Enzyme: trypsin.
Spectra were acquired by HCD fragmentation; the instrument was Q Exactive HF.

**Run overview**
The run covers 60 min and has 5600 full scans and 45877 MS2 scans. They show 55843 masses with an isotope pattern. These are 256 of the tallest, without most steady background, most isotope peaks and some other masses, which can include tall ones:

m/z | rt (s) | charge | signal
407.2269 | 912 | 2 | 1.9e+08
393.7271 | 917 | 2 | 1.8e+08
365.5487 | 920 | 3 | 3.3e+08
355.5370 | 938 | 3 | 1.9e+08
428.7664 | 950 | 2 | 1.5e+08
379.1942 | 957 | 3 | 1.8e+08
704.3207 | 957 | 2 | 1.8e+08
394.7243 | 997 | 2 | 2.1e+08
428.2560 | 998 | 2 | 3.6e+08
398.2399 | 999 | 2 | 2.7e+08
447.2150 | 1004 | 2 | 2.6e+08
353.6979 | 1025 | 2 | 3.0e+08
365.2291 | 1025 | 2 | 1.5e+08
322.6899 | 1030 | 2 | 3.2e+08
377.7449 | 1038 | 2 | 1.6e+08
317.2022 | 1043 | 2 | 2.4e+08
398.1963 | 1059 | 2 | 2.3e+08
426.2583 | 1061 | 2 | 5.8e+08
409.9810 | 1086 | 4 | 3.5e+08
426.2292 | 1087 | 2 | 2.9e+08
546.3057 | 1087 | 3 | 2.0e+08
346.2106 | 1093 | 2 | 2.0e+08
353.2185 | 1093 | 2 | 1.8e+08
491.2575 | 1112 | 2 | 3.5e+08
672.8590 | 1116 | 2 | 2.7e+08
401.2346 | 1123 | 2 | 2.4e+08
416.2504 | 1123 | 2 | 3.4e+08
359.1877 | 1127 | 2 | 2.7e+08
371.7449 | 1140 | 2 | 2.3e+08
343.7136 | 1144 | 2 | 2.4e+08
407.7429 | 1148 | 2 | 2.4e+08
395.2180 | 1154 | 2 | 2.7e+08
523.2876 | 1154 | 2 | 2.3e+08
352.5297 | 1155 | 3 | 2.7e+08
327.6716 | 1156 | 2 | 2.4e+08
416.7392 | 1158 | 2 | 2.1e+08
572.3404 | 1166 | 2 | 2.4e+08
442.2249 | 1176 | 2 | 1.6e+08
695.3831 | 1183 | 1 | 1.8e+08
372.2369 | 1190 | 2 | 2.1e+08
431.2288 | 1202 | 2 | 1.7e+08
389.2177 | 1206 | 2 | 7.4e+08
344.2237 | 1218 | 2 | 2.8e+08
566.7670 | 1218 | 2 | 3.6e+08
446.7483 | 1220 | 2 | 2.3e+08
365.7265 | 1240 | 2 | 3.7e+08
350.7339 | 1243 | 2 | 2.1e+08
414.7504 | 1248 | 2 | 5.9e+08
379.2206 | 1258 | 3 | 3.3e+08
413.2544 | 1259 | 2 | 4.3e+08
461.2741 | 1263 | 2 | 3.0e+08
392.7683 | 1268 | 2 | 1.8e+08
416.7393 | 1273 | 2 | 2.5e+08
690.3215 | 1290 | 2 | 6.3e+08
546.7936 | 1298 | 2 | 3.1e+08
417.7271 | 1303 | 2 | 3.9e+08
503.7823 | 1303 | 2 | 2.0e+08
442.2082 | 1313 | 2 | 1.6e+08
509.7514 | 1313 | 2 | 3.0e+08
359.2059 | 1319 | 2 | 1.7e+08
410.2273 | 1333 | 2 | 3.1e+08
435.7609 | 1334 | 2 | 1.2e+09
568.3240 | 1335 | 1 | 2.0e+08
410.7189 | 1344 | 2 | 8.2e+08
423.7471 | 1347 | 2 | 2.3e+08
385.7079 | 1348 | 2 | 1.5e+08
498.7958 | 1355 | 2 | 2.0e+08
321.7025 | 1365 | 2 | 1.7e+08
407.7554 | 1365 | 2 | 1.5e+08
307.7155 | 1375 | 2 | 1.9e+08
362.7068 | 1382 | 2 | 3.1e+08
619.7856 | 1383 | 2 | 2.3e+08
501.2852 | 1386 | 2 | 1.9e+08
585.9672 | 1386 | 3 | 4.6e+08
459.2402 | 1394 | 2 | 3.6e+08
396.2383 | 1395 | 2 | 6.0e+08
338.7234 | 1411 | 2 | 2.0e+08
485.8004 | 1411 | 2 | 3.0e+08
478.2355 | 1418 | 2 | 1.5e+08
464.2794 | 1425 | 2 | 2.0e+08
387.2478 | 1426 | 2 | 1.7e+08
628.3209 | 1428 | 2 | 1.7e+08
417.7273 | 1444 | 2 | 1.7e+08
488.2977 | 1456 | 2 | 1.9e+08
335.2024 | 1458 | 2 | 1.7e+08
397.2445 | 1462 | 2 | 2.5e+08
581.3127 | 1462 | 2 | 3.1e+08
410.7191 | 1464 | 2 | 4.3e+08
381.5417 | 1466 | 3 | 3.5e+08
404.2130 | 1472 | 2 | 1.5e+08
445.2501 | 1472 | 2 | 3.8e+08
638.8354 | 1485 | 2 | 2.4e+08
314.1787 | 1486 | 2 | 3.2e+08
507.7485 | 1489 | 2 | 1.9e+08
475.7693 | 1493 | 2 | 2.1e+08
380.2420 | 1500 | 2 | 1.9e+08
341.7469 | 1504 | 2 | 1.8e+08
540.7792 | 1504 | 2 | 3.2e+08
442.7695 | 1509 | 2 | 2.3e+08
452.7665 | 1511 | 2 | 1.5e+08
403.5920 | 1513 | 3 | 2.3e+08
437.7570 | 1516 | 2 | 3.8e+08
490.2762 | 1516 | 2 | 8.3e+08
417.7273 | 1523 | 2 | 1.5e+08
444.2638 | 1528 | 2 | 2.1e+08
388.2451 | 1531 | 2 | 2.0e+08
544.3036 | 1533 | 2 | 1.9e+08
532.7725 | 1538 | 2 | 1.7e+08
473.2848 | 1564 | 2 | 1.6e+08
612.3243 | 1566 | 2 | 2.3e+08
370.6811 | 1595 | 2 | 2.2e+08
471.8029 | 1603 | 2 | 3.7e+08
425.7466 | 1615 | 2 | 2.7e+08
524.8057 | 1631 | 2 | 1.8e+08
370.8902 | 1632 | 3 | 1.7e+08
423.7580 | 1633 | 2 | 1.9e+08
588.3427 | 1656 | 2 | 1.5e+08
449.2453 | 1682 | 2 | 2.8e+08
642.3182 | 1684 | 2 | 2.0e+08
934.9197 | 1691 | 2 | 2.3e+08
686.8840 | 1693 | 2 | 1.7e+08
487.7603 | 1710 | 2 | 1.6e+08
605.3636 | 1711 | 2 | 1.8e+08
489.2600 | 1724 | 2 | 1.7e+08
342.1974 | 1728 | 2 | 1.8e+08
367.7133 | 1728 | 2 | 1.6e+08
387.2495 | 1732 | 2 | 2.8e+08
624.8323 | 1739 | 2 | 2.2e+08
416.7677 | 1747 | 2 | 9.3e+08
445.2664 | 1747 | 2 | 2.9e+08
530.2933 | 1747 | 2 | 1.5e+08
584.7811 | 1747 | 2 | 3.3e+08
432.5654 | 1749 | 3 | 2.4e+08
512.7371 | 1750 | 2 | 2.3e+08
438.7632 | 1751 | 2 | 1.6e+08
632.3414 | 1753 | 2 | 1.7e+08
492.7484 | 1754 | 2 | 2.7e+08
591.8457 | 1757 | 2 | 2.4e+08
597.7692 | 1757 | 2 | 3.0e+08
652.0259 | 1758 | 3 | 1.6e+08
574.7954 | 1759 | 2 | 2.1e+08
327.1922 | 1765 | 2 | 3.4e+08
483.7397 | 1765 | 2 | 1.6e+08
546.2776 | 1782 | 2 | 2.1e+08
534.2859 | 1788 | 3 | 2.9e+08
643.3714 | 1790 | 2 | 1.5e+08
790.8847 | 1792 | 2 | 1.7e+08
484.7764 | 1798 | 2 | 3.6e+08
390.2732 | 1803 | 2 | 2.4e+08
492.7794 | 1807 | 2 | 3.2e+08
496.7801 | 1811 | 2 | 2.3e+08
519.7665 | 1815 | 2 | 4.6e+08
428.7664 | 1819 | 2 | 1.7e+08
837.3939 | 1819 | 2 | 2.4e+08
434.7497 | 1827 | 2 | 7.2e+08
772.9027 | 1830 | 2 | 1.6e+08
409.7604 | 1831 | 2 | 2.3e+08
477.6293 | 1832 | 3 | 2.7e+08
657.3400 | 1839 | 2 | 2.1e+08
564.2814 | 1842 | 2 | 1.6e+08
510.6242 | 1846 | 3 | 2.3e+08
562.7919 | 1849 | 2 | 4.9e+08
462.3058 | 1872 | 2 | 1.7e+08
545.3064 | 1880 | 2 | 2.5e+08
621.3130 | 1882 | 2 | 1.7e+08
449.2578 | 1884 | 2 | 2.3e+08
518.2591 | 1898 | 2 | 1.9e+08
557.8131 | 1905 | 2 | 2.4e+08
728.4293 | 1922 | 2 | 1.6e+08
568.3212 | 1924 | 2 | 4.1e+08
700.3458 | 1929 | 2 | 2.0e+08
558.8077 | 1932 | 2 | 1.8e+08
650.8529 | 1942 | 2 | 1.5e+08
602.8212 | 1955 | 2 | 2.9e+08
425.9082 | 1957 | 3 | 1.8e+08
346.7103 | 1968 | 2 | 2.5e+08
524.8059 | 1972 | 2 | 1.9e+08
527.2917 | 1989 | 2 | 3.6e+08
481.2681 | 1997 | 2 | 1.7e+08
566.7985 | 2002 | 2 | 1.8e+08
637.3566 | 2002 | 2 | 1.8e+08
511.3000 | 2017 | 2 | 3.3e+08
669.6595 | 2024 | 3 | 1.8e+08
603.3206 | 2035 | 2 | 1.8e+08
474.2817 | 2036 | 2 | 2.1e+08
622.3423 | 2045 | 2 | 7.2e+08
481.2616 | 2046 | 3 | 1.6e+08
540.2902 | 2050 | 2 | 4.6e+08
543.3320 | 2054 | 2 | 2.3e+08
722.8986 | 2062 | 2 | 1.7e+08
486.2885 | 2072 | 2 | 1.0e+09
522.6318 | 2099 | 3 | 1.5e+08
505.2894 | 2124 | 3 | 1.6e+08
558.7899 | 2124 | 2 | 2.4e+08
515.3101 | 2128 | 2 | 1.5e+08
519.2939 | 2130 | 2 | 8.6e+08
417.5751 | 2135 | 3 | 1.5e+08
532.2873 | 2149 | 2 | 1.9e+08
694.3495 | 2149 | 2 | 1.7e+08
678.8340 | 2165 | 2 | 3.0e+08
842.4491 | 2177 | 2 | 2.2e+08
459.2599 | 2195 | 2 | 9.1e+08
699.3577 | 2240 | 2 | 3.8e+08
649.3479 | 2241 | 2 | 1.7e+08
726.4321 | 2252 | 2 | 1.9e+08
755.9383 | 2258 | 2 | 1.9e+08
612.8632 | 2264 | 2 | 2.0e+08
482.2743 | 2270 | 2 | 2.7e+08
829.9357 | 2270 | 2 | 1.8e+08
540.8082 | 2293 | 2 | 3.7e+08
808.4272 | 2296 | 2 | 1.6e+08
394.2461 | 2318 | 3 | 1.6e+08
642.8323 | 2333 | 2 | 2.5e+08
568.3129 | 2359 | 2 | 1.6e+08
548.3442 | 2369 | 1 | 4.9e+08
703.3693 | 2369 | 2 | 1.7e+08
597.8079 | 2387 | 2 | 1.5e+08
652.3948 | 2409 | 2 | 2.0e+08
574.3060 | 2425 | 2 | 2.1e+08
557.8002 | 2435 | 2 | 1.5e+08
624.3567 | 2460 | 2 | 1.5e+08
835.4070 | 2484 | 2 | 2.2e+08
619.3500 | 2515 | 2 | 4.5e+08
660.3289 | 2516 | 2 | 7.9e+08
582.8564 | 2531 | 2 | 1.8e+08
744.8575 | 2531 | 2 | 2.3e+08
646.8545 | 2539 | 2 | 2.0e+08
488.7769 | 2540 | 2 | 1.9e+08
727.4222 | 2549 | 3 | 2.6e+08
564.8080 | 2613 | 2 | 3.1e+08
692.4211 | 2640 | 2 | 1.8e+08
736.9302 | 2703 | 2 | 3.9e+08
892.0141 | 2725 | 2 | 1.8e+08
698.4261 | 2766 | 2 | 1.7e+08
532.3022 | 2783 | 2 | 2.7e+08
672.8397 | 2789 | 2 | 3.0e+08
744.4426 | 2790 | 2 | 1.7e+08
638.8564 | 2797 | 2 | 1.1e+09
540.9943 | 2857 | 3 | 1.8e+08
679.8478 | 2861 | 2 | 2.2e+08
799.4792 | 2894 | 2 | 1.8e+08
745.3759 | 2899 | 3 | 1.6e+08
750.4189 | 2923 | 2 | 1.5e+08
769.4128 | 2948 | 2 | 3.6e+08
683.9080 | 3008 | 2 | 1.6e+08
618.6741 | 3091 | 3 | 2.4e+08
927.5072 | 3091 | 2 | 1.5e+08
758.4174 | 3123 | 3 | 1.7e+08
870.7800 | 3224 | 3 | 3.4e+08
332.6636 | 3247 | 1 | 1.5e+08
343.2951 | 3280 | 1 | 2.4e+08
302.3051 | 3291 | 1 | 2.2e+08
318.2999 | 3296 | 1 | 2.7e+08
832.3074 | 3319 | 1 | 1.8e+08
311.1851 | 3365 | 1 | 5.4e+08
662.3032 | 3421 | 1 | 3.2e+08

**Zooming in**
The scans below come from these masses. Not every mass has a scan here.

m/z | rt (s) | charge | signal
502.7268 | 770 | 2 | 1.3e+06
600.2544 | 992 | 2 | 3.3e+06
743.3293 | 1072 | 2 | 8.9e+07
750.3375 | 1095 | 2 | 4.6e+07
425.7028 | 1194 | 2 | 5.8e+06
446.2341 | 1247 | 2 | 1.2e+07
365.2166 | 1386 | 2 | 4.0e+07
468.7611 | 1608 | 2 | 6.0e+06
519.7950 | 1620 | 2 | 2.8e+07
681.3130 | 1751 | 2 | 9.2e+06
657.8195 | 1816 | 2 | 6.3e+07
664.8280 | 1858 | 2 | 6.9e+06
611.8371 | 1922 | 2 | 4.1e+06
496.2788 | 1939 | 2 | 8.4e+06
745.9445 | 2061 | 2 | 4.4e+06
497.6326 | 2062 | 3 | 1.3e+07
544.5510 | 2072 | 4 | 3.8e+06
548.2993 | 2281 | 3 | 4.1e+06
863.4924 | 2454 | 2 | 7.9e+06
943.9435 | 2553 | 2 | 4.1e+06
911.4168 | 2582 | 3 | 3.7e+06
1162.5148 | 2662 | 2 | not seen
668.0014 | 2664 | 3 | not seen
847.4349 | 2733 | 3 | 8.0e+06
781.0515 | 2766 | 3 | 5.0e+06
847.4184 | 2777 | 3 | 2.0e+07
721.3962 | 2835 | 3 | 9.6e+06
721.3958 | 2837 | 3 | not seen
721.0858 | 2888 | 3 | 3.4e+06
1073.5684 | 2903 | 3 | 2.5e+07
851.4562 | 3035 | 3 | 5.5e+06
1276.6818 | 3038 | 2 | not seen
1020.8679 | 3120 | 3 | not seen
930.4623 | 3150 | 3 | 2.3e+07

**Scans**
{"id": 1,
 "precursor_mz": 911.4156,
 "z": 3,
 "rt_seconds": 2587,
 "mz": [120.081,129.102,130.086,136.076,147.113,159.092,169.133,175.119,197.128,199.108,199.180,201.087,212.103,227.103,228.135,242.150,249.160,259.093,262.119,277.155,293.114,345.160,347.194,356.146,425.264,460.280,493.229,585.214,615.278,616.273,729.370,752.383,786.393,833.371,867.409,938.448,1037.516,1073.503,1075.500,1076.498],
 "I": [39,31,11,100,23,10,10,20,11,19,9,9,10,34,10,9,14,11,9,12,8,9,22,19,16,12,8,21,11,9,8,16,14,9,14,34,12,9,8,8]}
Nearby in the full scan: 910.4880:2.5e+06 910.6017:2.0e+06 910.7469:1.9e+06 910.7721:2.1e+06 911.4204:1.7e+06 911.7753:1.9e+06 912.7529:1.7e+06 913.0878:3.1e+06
Best candidate: EEFNLAEYLPEENDVADYEIAEK isolated at M+2
Confidence in the match: strong
Competing matches: nothing close
Peak labels:
ion	m/z
Imm-F	120.081
y1-H2O	129.102
y1-NH3	130.086
Imm-Y	136.076
y1	147.113
internal-PE-CO	199.108
internal-AE	201.087
internal-PE	227.103
internal-NL	228.135
internal-YL-CO	249.160
b2	259.093
internal-FN	262.119
internal-YL	277.155
internal-EY	293.114
y3	347.194
internal-PEE	356.146
y4	460.280
internal-PEEND	585.214
b5-H2O	615.278
y6	752.383
b7	833.371
y7	867.409
y8	938.448
y9	1037.516

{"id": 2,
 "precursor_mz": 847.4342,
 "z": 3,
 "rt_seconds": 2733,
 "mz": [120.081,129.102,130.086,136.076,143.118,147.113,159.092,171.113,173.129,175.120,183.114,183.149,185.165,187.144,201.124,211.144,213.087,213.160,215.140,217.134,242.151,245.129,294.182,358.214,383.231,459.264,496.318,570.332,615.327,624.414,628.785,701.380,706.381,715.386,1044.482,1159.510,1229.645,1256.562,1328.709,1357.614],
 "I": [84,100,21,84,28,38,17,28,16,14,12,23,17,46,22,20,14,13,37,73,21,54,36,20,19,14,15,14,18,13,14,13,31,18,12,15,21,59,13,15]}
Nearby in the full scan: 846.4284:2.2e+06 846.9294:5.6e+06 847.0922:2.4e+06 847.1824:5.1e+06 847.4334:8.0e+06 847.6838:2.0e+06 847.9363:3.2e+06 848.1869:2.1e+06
Best candidate: unidentified
Some peaks fit a peptide that may have been co-isolated: LPTALKPESYEVTLQPFLTPDDNNMYIFK (4+, m/z 846.93): y1 147.113, b2 211.144, y2 294.182, b4 383.231, y4 570.332, y8 1044.482, y9 1159.510, b11 1229.645, y10 1256.562, b12 1328.709, y11 1357.614

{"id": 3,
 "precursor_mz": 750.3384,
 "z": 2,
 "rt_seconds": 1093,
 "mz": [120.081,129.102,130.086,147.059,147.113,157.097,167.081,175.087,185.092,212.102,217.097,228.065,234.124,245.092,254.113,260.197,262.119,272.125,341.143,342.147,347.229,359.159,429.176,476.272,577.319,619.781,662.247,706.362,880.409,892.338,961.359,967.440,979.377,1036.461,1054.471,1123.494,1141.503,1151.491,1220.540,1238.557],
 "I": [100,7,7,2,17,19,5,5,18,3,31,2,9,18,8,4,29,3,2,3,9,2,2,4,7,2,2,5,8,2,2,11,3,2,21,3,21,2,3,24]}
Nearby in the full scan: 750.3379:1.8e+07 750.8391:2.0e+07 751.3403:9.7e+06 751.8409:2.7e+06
Best candidate: FNPSSSC(pam)ETESIK
Confidence in the match: strong
Competing matches: nothing close
Peak labels:
ion	m/z
Imm-F	120.081
y1-H2O	129.102
y1-NH3	130.086
y1	147.113
internal-PS-CO	157.097
internal-PS-H2O	167.081
internal-PS	185.092
internal-NP	212.102
a2	234.124
b2-NH3	245.092
internal-PSS-H2O	254.113
y2	260.197
b2	262.119
internal-PSS	272.125
b3-NH3	342.147
y3	347.229
internal-PSSS	359.159
b4-NH3	429.176
y4	476.272
y5	577.319
y11^2	619.781
internal-PSSSC(pam)E	662.247
y6	706.362
y7	880.409
y8	967.440
y9-H2O	1036.461
y9	1054.471
y10-H2O	1123.494
y10	1141.503
y11-H2O	1220.540
y11	1238.557

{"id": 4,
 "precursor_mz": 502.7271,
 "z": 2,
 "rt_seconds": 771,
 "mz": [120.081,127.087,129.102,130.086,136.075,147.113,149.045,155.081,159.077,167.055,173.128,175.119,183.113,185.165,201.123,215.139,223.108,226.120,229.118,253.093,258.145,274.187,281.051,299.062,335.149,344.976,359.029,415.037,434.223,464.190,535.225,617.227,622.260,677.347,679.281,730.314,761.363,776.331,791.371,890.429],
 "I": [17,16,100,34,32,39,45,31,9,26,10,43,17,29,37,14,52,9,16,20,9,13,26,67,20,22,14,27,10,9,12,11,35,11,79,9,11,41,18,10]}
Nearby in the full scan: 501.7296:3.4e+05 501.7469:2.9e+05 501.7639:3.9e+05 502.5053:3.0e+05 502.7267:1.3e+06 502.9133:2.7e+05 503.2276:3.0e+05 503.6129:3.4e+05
Best candidate: LDPGSAEC(cam)R
Confidence in the match: very strong
Competing matches: nothing close
Peak labels:
ion	m/z
y1	175.119
a2	201.123
b2	229.118
y2	335.149
y3	464.190
y4	535.225
y5	622.260
y6	679.281
y7	776.331

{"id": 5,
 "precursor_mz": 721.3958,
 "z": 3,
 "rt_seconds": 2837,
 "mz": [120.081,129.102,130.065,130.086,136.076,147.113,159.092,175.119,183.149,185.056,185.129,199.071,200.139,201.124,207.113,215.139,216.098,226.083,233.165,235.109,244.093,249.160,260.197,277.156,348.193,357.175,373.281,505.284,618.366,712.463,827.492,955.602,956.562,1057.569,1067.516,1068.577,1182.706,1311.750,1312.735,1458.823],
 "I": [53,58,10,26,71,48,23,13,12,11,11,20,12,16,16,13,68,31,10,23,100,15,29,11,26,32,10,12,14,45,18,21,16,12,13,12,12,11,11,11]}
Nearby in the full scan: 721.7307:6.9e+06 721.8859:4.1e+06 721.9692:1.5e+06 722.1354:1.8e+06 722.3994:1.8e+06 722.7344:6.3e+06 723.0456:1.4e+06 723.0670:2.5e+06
Best candidate: NEIAYLFENIKDPIELIK
Confidence in the match: very strong
Competing matches: nothing close
Peak labels:
ion	m/z
Imm-F	120.081
y1-H2O	129.102
y1-NH3	130.086
Imm-Y	136.076
y1	147.113
internal-IA	185.129
internal-AY-CO	207.113
a2	216.098
b2-H2O	226.083
internal-AY	235.109
b2	244.093
internal-YL-CO	249.160
y2	260.197
internal-YL	277.156
internal-IAY	348.193
b3	357.175
y3	373.281
y6	712.463
y7	827.492
y10	1182.706
y11	1311.750
y12	1458.823

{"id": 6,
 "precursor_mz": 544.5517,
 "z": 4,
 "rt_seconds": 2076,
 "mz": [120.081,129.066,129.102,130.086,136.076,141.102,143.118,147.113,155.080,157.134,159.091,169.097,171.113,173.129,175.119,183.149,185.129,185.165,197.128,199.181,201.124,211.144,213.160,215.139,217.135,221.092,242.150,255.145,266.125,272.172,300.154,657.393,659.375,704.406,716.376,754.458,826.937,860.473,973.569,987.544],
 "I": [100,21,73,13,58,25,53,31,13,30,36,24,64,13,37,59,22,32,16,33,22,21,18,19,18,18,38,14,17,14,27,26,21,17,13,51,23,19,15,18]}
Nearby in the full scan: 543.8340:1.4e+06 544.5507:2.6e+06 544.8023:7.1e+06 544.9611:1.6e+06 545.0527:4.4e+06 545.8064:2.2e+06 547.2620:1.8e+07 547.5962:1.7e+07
Best candidate: AGLAPISHDGIRPWGIYVPR
Confidence in the match: strong
Competing matches: nothing close
Peak labels:
ion	m/z
b2	129.066
Imm-Y	136.076
Imm-W	159.091
y1	175.119
b3	242.150
y2-NH3	255.145
y2	272.172
y6	704.406
internal-PWGIYV	716.376
y14^2	826.937
y8	987.544

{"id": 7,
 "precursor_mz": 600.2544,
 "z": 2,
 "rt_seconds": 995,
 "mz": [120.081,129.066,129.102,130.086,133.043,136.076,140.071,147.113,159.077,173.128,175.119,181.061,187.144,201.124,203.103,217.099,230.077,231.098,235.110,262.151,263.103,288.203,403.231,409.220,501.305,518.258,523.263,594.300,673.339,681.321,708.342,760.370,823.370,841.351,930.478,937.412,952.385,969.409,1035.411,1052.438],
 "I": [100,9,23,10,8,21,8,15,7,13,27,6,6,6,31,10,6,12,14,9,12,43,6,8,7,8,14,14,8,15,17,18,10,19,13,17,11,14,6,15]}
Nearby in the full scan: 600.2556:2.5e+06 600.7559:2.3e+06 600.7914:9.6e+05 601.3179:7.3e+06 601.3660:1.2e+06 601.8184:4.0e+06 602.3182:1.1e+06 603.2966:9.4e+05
Best candidate: TEQC(cam)YDDIR
Confidence in the match: very strong
Competing matches: nothing close
Peak labels:
ion	m/z
Imm-C(cam)	133.043
Imm-Y	136.076
y1	175.119
a2	203.103
b2	231.098
y2	288.203
y3	403.231
y4	518.258
y5	681.321
y6	841.351
y7-NH3	952.385
y7	969.409

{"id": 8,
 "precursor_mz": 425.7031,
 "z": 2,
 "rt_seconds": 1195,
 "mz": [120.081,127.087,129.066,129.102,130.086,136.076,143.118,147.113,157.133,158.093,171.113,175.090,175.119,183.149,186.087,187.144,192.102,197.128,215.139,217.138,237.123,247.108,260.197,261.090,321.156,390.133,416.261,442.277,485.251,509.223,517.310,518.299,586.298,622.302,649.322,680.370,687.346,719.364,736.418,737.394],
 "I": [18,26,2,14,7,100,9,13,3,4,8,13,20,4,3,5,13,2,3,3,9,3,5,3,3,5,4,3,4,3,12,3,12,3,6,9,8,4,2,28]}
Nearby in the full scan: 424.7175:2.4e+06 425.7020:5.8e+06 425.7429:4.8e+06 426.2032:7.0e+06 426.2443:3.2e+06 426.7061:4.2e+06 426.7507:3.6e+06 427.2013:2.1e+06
Best candidate: MPIC(cam)MAK
Confidence in the match: strong
Competing matches: nothing close
Peak labels:
ion	m/z
y1-H2O	129.102
y1-NH3	130.086
y1	147.113
y4	509.223
y5	622.302
y6	719.364

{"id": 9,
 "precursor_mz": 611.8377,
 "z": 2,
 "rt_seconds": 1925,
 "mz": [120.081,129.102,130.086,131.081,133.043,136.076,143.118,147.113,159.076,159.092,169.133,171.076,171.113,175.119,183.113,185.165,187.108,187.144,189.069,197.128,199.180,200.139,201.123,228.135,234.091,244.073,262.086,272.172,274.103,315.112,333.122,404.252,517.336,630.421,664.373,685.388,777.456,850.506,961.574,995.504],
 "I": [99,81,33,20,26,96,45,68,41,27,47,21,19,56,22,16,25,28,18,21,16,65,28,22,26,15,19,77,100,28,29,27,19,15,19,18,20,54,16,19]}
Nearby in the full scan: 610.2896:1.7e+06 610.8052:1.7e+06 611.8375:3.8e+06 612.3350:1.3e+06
Best candidate: TGDVGYIISGIK
Confidence in the match: very strong
Competing matches: nothing close
Peak labels:
ion	m/z
y1-H2O	129.102
y1-NH3	130.086
a2	131.081
Imm-Y	136.076
y1	147.113
b2	159.076
b3	274.103
y4	404.252
y5	517.336
y6	630.421
y8	850.506

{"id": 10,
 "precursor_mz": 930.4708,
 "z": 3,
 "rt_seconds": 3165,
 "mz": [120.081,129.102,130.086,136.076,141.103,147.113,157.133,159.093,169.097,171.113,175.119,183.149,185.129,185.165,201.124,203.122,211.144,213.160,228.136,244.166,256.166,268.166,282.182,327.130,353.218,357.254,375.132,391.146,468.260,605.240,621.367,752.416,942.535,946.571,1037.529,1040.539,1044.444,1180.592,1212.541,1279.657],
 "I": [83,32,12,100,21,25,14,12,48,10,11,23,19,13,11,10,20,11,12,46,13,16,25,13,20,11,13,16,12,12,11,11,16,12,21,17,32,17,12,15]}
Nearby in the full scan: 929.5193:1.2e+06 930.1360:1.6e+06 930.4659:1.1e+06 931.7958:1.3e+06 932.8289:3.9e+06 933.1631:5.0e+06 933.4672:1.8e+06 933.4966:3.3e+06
Best candidate: MVC(cam)VDPNDIPAIAIVDAELMYTLPK isolated at M+1
Confidence in the match: strong
Competing matches: nothing close
Peak labels:
ion	m/z
y1-H2O	129.102
y1-NH3	130.086
Imm-Y	136.076
y1	147.113
a2	203.122
y2	244.166
internal-AIA	256.166
internal-IPA	282.182
internal-DPN	327.130
internal-PAIA	353.218
y3	357.254
internal-C(cam)VD	375.132
b3	391.146
b5	605.240
y5	621.367
y6	752.416
b9	1044.444
y10	1180.592
b11	1212.541
y11	1279.657

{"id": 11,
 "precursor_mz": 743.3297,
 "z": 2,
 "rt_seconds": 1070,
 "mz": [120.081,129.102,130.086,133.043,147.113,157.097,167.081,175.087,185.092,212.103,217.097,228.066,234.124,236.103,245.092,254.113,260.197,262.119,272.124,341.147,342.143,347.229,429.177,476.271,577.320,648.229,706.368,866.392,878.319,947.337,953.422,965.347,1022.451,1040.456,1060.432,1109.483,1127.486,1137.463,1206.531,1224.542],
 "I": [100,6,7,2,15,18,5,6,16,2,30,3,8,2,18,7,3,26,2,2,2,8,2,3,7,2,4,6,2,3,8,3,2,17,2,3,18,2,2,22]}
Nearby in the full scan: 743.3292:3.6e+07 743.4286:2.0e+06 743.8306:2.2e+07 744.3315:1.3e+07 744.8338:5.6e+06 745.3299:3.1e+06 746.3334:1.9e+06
Compared with scan 3, this peptide measures about 14.02 Da lighter. The peaks in common include scan 3's b2, y1, y2, y3, y4, y5 and y6. Moved by the same mass: scan 3's y7 to 866.392, y8 to 953.422, y9 to 1040.456, y10 to 1127.486, y11 to 1224.542.
Best candidate: FNPSSSC(cam)ETESIK
Confidence in the match: very strong
Competing matches: nothing close
Peak labels:
ion	m/z
Imm-F	120.081
y1-H2O	129.102
y1-NH3	130.086
Imm-C(cam)	133.043
y1	147.113
internal-PS-CO	157.097
internal-PS-H2O	167.081
internal-PS	185.092
internal-NP	212.103
a2	234.124
b2-NH3	245.092
internal-PSS-H2O	254.113
y2	260.197
b2	262.119
internal-PSS	272.124
b3-NH3	342.143
y3	347.229
b4-NH3	429.177
y4	476.271
y5	577.320
internal-PSSSC(cam)E	648.229
y6	706.368
y7	866.392
y8	953.422
y9-H2O	1022.451
y9	1040.456
y10-H2O	1109.483
y10	1127.486
y11-H2O	1206.531
y11	1224.542

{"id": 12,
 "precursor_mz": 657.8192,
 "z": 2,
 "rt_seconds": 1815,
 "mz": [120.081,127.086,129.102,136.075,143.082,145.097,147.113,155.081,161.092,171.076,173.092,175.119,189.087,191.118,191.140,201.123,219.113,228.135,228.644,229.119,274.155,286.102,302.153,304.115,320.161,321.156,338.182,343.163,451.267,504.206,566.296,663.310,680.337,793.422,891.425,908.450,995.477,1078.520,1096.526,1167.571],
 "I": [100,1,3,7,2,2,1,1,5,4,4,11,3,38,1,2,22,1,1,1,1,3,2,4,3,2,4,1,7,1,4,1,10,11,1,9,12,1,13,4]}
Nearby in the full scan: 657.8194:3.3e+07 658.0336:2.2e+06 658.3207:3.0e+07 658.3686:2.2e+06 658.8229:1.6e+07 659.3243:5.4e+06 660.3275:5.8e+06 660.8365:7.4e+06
Best candidate: FATSDLNDLYR
Confidence in the match: very strong
Competing matches: nothing close
Peak labels:
ion	m/z
Imm-F	120.081
Imm-Y	136.075
internal-AT-CO	145.097
internal-AT-H2O	155.081
internal-TS-CO	161.092
internal-TS-H2O	171.076
internal-AT	173.092
y1	175.119
internal-TS	189.087
a2	191.118
internal-DL-CO	201.123
b2	219.113
internal-LN	228.135
internal-DL	229.119
internal-TSD-H2O	286.102
b3-H2O	302.153
internal-TSD	304.115
b3	320.161
y2-NH3	321.156
y2	338.182
internal-DLN	343.163
y3	451.267
b5-H2O	504.206
y4	566.296
y5-NH3	663.310
y5	680.337
y6	793.422
y7-NH3	891.425
y7	908.450
y8	995.477
y9-H2O	1078.520
y9	1096.526
y10	1167.571

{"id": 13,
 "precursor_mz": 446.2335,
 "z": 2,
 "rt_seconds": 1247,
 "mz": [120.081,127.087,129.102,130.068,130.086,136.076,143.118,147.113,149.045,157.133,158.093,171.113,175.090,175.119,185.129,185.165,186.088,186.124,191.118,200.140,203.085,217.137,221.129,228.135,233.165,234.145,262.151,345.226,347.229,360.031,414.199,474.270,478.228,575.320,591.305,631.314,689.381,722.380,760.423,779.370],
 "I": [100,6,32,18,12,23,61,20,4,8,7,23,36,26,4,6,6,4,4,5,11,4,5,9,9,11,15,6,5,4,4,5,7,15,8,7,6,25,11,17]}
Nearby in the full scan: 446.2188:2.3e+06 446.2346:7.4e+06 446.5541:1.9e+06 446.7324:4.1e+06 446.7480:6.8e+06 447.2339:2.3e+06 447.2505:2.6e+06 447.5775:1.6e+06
Best candidate: MANLDLSK
Confidence in the match: strong
Competing matches: nothing close
Peak labels:
ion	m/z
y1-H2O	129.102
y1-NH3	130.086
y1	147.113
a2	175.090
b2	203.085
y2	234.145
y3	347.229
y6	689.381
y7	760.423

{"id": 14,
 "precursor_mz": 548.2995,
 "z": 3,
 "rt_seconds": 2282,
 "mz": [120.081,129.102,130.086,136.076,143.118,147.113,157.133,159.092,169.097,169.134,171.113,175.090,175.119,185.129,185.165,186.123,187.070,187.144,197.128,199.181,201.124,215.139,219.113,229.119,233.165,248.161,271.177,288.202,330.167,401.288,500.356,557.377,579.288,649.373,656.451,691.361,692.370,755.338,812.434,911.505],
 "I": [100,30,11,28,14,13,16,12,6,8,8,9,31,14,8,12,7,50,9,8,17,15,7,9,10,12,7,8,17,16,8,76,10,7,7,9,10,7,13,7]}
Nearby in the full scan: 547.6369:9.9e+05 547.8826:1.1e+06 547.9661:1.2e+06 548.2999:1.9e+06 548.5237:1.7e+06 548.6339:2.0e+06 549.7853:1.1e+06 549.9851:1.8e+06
Best candidate: NVIHDIFLNTLDTK
Confidence in the match: strong
Competing matches: nothing close
Peak labels:
ion	m/z
Imm-F	120.081
y1-H2O	129.102
y1-NH3	130.086
y1	147.113
a2	186.123
y2	248.161
internal-TLD	330.167
b5	579.288
y6	691.361
b6	692.370

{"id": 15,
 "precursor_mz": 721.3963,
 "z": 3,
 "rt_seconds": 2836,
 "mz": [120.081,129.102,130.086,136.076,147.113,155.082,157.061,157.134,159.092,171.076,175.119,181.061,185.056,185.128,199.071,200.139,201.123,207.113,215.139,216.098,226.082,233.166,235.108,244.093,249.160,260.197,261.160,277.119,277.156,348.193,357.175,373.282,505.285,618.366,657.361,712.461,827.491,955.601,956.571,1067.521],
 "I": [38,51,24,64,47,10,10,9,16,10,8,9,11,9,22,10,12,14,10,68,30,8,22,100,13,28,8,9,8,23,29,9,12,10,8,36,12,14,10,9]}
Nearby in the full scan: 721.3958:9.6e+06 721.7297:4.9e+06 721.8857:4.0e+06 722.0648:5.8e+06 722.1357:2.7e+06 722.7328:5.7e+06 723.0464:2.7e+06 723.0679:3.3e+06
Same precursor as scan 5 and at about the same time. Recurring here: that scan's b2, b3, y1, y2, y3, y6 and y7.
Best candidate: NEIAYLFENIKDPIELIK
Confidence in the match: strong
Competing matches: nothing close
Peak labels:
ion	m/z
Imm-F	120.081
y1-H2O	129.102
y1-NH3	130.086
Imm-Y	136.076
y1	147.113
internal-IA-CO	157.134
internal-IA	185.128
internal-AY-CO	207.113
a2	216.098
b2-H2O	226.082
internal-LF-CO	233.166
internal-AY	235.108
b2	244.093
internal-YL-CO	249.160
y2	260.197
internal-LF	261.160
internal-FE	277.119
internal-YL	277.156
internal-IAY	348.193
b3	357.175
y3	373.282
y6	712.461
y7	827.491

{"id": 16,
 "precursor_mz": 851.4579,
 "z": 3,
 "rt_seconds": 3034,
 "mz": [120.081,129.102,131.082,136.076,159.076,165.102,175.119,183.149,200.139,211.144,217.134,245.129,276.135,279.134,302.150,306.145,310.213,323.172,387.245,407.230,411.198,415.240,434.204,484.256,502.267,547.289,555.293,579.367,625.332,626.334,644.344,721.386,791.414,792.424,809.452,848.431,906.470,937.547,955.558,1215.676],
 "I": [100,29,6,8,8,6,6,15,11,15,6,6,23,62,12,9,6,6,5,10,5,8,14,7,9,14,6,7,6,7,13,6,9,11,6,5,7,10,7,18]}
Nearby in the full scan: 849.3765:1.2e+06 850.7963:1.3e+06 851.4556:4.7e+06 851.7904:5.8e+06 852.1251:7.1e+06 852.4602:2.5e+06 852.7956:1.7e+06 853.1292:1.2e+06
Best candidate: SAFQLPFGLSAAFPLVNNSIAKPY
Confidence in the match: very strong
Competing matches: nothing close
Peak labels:
ion	m/z
Imm-F	120.081
a2	131.082
Imm-Y	136.076
b2	159.076
internal-LP-CO	183.149
internal-AK	200.139
internal-LP	211.144
internal-PF-CO	217.134
internal-PF	245.129
internal-FQ	276.135
y2	279.134
internal-PFG	302.150
b3	306.145
internal-PLV	310.213
y3	407.230
b4	434.204
internal-PFGLS	502.267
b5	547.289
internal-PLVNNS	625.332
b6-H2O	626.334
b6	644.344
b7	791.414
y7	792.424
b8	848.431
y8	906.470
y11	1215.676

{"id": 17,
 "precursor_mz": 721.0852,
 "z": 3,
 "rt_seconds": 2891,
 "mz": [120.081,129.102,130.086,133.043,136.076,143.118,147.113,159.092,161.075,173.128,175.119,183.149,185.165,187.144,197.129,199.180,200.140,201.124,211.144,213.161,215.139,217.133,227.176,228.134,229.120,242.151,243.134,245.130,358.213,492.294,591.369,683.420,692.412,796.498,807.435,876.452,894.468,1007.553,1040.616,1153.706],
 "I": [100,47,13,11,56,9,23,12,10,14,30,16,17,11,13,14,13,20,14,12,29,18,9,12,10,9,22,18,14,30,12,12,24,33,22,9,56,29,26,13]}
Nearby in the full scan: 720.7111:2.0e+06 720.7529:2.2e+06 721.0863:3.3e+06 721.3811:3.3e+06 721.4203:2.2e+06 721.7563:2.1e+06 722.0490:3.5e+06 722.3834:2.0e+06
Best candidate: KVIIDNLPFLLSDTVGFIR isolated at M+1
Confidence in the match: very strong
Competing matches: nothing close
Peak labels:
ion	m/z
Imm-F	120.081
internal-LS-CO	173.128
y1	175.119
internal-VI-CO	185.165
internal-II-CO	199.180
internal-NL-CO	200.140
internal-LS	201.124
b2-NH3	211.144
internal-VI	213.161
internal-PF-CO	217.133
internal-II	227.176
internal-NL	228.134
internal-ID	229.120
internal-PF	245.130
internal-LPF	358.213
y4	492.294
y5	591.369
b6	683.420
y6	692.412
b7	796.498
y7	807.435
y8-H2O	876.452
y8	894.468
y9	1007.553
b9	1040.616
b10	1153.706

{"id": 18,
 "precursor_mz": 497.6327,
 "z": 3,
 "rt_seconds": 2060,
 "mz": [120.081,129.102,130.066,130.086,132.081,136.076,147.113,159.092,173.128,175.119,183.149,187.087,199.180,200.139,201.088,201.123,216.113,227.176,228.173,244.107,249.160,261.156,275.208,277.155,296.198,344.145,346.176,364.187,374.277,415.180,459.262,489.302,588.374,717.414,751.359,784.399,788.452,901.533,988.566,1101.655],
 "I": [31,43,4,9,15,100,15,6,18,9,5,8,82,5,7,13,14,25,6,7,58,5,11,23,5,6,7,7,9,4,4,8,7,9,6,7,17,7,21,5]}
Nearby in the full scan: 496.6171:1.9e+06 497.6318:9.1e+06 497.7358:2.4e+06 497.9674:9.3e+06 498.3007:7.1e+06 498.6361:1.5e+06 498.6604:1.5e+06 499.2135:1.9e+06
Best candidate: IIYLSLAEVDVKK
Confidence in the match: very strong
Competing matches: nothing close
Peak labels:
ion	m/z
y1-H2O	129.102
y1-NH3	130.086
Imm-Y	136.076
y1	147.113
internal-LS-CO	173.128
a2	199.180
internal-AE	201.088
internal-LS	201.123
b2	227.176
internal-IY-CO	249.160
y2	275.208
internal-IY	277.155
internal-EVD	344.145
internal-YLS-H2O	346.176
internal-YLS	364.187
y3	374.277
internal-AEVD	415.180
y4	489.302
y5	588.374
y6	717.414
y7	788.452
y8	901.533
y9	988.566
y10	1101.655

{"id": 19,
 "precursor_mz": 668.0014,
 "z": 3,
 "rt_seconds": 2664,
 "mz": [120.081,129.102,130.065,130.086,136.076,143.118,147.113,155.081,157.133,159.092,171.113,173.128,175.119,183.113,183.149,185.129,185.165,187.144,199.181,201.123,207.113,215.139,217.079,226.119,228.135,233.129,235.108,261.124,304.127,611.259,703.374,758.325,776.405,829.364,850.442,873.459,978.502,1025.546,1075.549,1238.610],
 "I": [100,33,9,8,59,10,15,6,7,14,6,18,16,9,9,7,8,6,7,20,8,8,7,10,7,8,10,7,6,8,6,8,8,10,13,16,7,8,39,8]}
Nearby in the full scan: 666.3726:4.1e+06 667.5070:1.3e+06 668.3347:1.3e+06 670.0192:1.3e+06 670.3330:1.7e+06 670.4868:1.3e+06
Best candidate: LSESFSLYPQFMFHLR
Confidence in the match: strong
Competing matches: nothing close
Peak labels:
ion	m/z
Imm-F	120.081
Imm-Y	136.076
a2	173.128
y1	175.119
b2-H2O	183.113
b2	201.123
internal-SF-CO	207.113
internal-PQ	226.119
internal-YP-CO	233.129
internal-SF	235.108
internal-YP	261.124
y5	703.374
y6	850.442
y7	978.502
y8	1075.549
y9	1238.610

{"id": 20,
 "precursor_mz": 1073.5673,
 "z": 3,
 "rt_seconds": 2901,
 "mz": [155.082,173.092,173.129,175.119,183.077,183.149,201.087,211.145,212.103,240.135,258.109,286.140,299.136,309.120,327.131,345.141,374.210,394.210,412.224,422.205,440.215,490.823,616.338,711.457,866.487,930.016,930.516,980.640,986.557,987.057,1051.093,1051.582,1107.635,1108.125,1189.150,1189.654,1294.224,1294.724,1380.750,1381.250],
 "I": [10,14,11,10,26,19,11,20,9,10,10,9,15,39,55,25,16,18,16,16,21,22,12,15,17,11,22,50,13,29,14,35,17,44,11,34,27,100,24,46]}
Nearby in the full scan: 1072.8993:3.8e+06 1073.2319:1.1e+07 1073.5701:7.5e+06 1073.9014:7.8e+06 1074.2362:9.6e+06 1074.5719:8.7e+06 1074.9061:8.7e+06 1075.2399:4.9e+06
Best candidate: EAGSIGDPLYLEIQSALYN(deam)SDIRPVIIGGR isolated at M+1
Confidence in the match: weak
Competing matches: EAGSIGDPLYLEIQSALYNSDIRPVIIGGR isolated at M+2 [weak]
A deamidated peptide is hard to tell from a heavier isotope of the unmodified one.
Peak labels for the leading candidate:
ion	m/z
a2	173.092
y1	175.119
b2-H2O	183.077
b2	201.087
internal-PL	211.145
b3	258.109
b4-H2O	327.131
b4	345.141
internal-PLY	374.210
b5-H2O	440.215
y9^2	490.823
internal-PLYLE	616.338
y7	711.457
y16^2	866.487
y17^2	930.516
y9	980.640
y18^2	987.057
y19^2	1051.582
y20^2	1108.125
y21^2	1189.654
y23^2	1294.724
y25^2	1380.750
y25^2 iso1	1381.250

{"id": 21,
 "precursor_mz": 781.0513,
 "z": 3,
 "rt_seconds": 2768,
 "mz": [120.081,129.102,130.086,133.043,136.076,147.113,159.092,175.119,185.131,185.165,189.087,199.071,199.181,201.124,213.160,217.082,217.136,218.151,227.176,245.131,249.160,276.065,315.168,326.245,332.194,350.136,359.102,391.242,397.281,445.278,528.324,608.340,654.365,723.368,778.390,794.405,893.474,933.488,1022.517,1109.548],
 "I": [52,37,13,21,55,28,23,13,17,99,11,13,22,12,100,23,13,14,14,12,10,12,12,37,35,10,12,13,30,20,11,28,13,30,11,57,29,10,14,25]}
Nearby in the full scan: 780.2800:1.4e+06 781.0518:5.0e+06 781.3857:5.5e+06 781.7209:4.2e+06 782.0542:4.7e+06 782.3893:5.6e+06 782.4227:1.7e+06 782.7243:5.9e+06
Best candidate: VIIAMGSIC(cam)DTASEVADYLNAK
Confidence in the match: very strong
Competing matches: nothing close
Peak labels:
ion	m/z
y1-H2O	129.102
y1-NH3	130.086
Imm-C(cam)	133.043
Imm-Y	136.076
y1	147.113
a2	185.165
internal-DT-CO	189.087
internal-DT-H2O	199.071
internal-II-CO	199.181
y2-NH3	201.124
b2	213.160
internal-DT	217.082
y2	218.151
internal-II	227.176
internal-C(cam)D	276.065
y3-NH3	315.168
b3	326.245
y3	332.194
internal-ADY	350.136
b4	397.281
y4	445.278
b5	528.324
y5	608.340
b7-H2O	654.365
y6	723.368
y7	794.405
y8	893.474
y9	1022.517
y10	1109.548

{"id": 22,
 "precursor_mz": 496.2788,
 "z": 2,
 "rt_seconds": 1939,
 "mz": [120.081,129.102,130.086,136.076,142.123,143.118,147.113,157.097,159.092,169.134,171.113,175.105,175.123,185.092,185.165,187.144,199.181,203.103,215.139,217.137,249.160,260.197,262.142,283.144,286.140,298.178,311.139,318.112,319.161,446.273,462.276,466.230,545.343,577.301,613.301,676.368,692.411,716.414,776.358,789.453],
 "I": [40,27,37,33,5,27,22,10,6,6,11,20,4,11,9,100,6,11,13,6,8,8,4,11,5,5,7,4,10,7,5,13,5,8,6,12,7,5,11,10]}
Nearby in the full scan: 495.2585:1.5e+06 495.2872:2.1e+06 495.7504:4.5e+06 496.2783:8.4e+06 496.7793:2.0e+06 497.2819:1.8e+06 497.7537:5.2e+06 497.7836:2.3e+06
Best candidate: TTLVDAMLK
Confidence in the match: very strong
Competing matches: nothing close
Peak labels:
ion	m/z
y1-H2O	129.102
y1-NH3	130.086
y1	147.113
a2	175.105
b2-H2O	185.092
b2	203.103
y2	260.197
internal-VDA	286.140
b3-H2O	298.178
internal-DAM	318.112
y4	462.276
y5	577.301
y6	676.368
y7	789.453

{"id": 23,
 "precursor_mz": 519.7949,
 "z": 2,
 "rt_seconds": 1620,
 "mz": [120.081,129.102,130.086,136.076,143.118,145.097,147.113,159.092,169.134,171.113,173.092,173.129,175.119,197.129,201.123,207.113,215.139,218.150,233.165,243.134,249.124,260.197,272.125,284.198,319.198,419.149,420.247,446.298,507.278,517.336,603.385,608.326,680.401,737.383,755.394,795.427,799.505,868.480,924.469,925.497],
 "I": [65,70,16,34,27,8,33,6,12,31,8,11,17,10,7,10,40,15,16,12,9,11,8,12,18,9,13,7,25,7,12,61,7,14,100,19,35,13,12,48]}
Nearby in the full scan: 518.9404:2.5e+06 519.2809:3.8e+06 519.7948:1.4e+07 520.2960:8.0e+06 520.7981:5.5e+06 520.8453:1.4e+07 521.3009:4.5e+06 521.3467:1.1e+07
Best candidate: LGIFTSTTAK
Confidence in the match: very strong
Competing matches: nothing close
Peak labels:
ion	m/z
Imm-F	120.081
y1-H2O	129.102
y1-NH3	130.086
a2	143.118
internal-TA-CO	145.097
y1	147.113
b2	171.113
internal-TA	173.092
y2-NH3	201.123
y2	218.150
internal-FT	249.124
b3	284.198
y3	319.198
y4	420.247
y5	507.278
y6	608.326
y7-H2O	737.383
y7	755.394
y8	868.480
y9	925.497

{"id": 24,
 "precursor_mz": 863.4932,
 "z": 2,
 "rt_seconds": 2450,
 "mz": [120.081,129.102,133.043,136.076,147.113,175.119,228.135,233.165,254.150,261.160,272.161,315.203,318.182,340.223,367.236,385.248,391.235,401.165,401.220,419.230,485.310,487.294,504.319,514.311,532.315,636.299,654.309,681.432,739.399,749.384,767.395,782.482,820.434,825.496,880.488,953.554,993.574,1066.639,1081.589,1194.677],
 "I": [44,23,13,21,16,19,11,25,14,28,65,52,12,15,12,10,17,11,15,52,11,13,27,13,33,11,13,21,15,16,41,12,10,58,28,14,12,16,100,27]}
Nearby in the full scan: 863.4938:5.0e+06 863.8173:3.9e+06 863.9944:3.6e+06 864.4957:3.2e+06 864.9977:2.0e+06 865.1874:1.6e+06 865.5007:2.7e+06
Best candidate: TGIFILPSDTPVGIPAK
Confidence in the match: very strong
Competing matches: nothing close
Peak labels:
ion	m/z
Imm-F	120.081
y1-H2O	129.102
y1	147.113
internal-IF-CO	233.165
b3-H2O	254.150
internal-IF	261.160
b3	272.161
y3	315.203
internal-GIF	318.182
internal-PVGI	367.236
a4	391.235
internal-PSDT	401.165
b4-H2O	401.220
b4	419.230
y5	485.310
a5	504.319
b5	532.315
y7	681.432
y8	782.482
y9-NH3	880.488
y11	1081.589
y12	1194.677
Likely also present: LRPEVLGDIC(cam)VGNVLQPGAGALIAR (3+, m/z 863.48): y1 175.119, y9 825.496, y10 953.554, b9 993.574, y11 1066.639

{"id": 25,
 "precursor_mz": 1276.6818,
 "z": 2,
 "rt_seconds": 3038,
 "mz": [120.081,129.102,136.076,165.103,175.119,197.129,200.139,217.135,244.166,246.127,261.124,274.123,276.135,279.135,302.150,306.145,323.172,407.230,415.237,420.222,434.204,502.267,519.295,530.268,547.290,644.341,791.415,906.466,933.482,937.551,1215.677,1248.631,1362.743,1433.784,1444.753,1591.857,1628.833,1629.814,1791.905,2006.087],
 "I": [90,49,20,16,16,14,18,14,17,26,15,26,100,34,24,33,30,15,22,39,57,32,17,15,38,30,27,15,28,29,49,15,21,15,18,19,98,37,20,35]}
Same neutral mass as scan 16, in a different charge state and at about the same time. Recurring here: scan 16's b4, b5, b6, b7, y2, y3, y8 and y11.
Best candidate: SAFQLPFGLSAAFPLVNNSIAKPY
Confidence in the match: very strong
Competing matches: nothing close
Peak labels:
ion	m/z
Imm-F	120.081
Imm-Y	136.076
internal-AK	200.139
y2-H2O	261.124
internal-FQ	276.135
y2	279.135
internal-PFG	302.150
b3	306.145
y3	407.230
internal-LPFG	415.237
b4	434.204
internal-PFGLS	502.267
a5	519.295
b5-NH3	530.268
b5	547.290
b6	644.341
b7	791.415
y8	906.466
y11	1215.677
y12	1362.743
y13	1433.784
y15	1591.857
y19	2006.087

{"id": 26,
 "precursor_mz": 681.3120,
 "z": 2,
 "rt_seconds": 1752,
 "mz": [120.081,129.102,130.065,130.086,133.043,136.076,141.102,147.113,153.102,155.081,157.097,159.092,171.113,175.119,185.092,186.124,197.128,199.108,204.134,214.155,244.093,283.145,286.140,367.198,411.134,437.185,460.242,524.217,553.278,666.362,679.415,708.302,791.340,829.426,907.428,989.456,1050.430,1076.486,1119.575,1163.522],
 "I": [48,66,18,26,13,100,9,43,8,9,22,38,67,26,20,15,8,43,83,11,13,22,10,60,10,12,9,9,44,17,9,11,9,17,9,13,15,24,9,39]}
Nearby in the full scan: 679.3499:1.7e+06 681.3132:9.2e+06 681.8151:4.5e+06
Best candidate: TPSSC(cam)YLWYGK
Confidence in the match: very strong
Competing matches: nothing close
Peak labels:
ion	m/z
y1-H2O	129.102
y1-NH3	130.086
Imm-C(cam)	133.043
Imm-Y	136.076
y1	147.113
internal-PS-CO	157.097
Imm-W	159.092
a2	171.113
internal-PS	185.092
y2-H2O	186.124
b2	199.108
y2	204.134
b3	286.140
y3	367.198
internal-SC(cam)Y	411.134
internal-C(cam)YL	437.185
internal-SC(cam)YL	524.217
y4	553.278
y5	666.362
internal-PSSC(cam)YL	708.302
b7-H2O	791.340
y6	829.426
y7	989.456
y8	1076.486
y9	1163.522

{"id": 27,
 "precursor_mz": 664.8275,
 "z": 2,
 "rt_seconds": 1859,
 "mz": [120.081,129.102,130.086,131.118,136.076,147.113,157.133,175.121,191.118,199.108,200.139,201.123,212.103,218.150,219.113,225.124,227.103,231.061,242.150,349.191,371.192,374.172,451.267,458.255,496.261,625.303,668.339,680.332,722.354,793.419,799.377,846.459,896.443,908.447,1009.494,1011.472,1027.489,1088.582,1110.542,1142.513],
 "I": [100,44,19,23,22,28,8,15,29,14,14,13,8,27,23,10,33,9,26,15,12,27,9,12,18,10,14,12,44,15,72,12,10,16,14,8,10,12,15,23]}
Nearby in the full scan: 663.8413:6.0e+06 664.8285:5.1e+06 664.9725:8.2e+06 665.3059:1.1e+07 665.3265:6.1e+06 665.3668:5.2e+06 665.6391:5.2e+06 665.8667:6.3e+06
Best candidate: none found

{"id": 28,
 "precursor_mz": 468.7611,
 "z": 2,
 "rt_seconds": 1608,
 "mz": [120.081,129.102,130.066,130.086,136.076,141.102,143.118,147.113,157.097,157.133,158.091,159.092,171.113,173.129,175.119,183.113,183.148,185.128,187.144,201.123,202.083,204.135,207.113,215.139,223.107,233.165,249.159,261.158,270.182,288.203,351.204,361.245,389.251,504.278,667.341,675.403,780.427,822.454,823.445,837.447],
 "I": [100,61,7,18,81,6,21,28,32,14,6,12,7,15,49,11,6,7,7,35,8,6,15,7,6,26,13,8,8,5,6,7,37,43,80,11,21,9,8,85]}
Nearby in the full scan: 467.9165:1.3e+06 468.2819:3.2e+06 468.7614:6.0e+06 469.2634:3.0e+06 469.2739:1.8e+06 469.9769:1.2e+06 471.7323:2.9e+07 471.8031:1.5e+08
Best candidate: VGLYDTLR
Confidence in the match: very strong
Competing matches: nothing close
Peak labels:
ion	m/z
a2	129.102
Imm-Y	136.076
internal-GL-CO	143.118
b2	157.097
y1-NH3	158.091
internal-GL	171.113
y1	175.119
internal-TL-CO	187.144
internal-TL	215.139
b3	270.182
y2	288.203
y3	389.251
y4	504.278
y5	667.341
y6	780.427
y7	837.447

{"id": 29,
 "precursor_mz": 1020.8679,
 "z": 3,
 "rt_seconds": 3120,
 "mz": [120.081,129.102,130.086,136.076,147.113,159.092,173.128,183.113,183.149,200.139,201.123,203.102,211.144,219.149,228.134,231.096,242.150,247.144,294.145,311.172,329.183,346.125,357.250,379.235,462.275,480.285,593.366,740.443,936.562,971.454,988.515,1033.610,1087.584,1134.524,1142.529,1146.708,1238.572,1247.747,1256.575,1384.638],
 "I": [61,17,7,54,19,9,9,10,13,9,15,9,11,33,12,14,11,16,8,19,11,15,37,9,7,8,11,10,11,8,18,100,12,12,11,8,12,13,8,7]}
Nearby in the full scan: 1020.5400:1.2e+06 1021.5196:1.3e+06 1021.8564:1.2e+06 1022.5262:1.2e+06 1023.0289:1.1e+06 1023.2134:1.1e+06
Best candidate: TEDVFWHNLNQSIQ(deam)VTLPPLATIFFK isolated at M+1
Confidence in the match: moderate
Competing matches: TEDVFWHNLNQSIQVTLPPLATIFFK isolated at M+2 [very weak]; TEDVFWHNLNQ(deam)SIQVTLPPLATIFFK isolated at M+1 [very weak]
A deamidated peptide is hard to tell from a heavier isotope of the unmodified one.
Peak labels for the leading candidate:
ion	m/z
Imm-F	120.081
y1-H2O	129.102
y1-NH3	130.086
y1	147.113
Imm-W	159.092
internal-SI-CO	173.128
internal-SI-H2O	183.113
internal-LP-CO	183.149
internal-NL-CO	200.139
internal-SI	201.123
a2	203.102
internal-LP	211.144
internal-VF-CO	219.149
internal-NL	228.134
b2	231.096
internal-VF	247.144
internal-QSI-H2O	311.172
internal-QSI	329.183
b3	346.125
internal-PPLA	379.235
internal-PPLAT	480.285
internal-PPLATI	593.366
y8	936.562
y9	1033.610
b9	1142.529
y10	1146.708
b10-H2O	1238.572
y11	1247.747
b10	1256.575
b11	1384.638

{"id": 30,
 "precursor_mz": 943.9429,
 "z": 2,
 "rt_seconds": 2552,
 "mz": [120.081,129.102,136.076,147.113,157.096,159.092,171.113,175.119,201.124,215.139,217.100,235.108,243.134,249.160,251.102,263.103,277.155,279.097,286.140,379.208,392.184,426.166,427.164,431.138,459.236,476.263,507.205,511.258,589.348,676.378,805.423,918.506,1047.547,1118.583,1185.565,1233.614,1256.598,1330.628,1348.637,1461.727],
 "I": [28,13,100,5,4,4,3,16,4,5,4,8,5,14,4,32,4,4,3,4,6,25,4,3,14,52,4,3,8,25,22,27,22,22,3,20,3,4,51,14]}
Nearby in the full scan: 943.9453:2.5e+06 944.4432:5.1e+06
Best candidate: FDYIDDAELESLPGFR
Confidence in the match: very strong
Competing matches: nothing close
Peak labels:
ion	m/z
Imm-F	120.081
Imm-Y	136.076
y1	175.119
internal-SL	201.124
internal-EL-CO	215.139
a2	235.108
internal-EL	243.134
internal-YI-CO	249.160
internal-DY-CO	251.102
b2	263.103
internal-YI	277.155
internal-DY	279.097
y3	379.208
internal-DYI	392.184
b3	426.166
internal-DDAE	431.138
y4-NH3	459.236
y4	476.263
y5	589.348
y6	676.378
y7	805.423
y8	918.506
y9	1047.547
y10	1118.583
y11	1233.614
y12-H2O	1330.628
y12	1348.637
y13	1461.727

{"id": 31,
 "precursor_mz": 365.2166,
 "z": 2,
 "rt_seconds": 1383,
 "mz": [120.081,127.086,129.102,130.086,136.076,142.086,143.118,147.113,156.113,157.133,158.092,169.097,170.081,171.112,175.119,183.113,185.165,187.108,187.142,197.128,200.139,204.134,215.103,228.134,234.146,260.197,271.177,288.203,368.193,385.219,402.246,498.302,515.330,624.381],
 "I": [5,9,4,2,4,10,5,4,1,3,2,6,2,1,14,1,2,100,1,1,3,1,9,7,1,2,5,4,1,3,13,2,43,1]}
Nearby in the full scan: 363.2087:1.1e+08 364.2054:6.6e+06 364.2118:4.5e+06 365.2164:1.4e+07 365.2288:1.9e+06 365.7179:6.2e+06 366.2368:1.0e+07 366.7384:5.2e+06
Best candidate: no peptide assigned

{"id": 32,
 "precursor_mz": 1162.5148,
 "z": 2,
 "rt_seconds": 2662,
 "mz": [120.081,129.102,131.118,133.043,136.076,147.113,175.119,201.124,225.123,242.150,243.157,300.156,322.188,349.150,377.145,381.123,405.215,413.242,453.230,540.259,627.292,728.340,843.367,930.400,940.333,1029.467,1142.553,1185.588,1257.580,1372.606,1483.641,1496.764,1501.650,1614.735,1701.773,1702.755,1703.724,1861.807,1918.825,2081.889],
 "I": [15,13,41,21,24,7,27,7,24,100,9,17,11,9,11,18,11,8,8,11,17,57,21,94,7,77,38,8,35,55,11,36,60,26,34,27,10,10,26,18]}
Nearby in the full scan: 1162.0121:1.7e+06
Best candidate: LQYGC(cam)SLEDDIVSDTSSMFR isolated at M+1
Confidence in the match: very strong
Competing matches: nothing close
Peak labels:
ion	m/z
Imm-F	120.081
Imm-C(cam)	133.043
Imm-Y	136.076
y1	175.119
internal-SL	201.124
b2-NH3	225.123
b2	242.150
y2	322.188
internal-QYG	349.150
internal-YGC(cam)	381.123
b3	405.215
y3	453.230
y4	540.259
y5	627.292
y6	728.340
y7	843.367
y8	930.400
y9	1029.467
y10	1142.553
y11	1257.580
y12	1372.606
y13-H2O	1483.641
y13	1501.650
y14	1614.735
y15	1701.773
y16	1861.807
y17	1918.825
y18	2081.889

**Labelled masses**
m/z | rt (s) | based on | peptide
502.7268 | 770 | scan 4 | LDPGSAEC(cam)R
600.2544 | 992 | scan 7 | TEQC(cam)YDDIR
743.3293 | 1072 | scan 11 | FNPSSSC(cam)ETESIK
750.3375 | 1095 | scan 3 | FNPSSSC(pam)ETESIK
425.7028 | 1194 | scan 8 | MPIC(cam)MAK
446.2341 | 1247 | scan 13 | MANLDLSK
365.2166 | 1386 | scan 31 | not assigned
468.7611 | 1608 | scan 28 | VGLYDTLR
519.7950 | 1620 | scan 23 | LGIFTSTTAK
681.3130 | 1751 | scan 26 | TPSSC(cam)YLWYGK
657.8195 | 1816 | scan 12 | FATSDLNDLYR
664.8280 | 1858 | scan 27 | not assigned
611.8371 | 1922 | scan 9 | TGDVGYIISGIK
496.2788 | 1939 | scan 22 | TTLVDAMLK
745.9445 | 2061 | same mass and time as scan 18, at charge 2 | IIYLSLAEVDVKK
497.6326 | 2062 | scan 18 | IIYLSLAEVDVKK
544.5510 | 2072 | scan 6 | AGLAPISHDGIRPWGIYVPR
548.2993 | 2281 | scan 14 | NVIHDIFLNTLDTK
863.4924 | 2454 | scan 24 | TGIFILPSDTPVGIPAK
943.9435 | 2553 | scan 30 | FDYIDDAELESLPGFR
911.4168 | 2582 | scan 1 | EEFNLAEYLPEENDVADYEIAEK isolated at M+2
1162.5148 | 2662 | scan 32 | LQYGC(cam)SLEDDIVSDTSSMFR isolated at M+1
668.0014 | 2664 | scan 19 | LSESFSLYPQFMFHLR
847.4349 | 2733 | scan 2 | not assigned
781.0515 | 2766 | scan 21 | VIIAMGSIC(cam)DTASEVADYLNAK
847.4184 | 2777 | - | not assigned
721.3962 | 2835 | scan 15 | NEIAYLFENIKDPIELIK
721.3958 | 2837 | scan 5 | NEIAYLFENIKDPIELIK
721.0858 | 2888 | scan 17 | KVIIDNLPFLLSDTVGFIR isolated at M+1
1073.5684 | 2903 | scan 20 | EAGSIGDPLYLEIQSALYN(deam)SDIRPVIIGGR isolated at M+1 (uncertain)
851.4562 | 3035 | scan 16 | SAFQLPFGLSAAFPLVNNSIAKPY
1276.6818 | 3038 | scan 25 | SAFQLPFGLSAAFPLVNNSIAKPY
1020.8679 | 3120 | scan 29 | TEDVFWHNLNQSIQ(deam)VTLPPLATIFFK isolated at M+1 (uncertain)
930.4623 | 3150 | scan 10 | MVC(cam)VDPNDIPAIAIVDAELMYTLPK isolated at M+1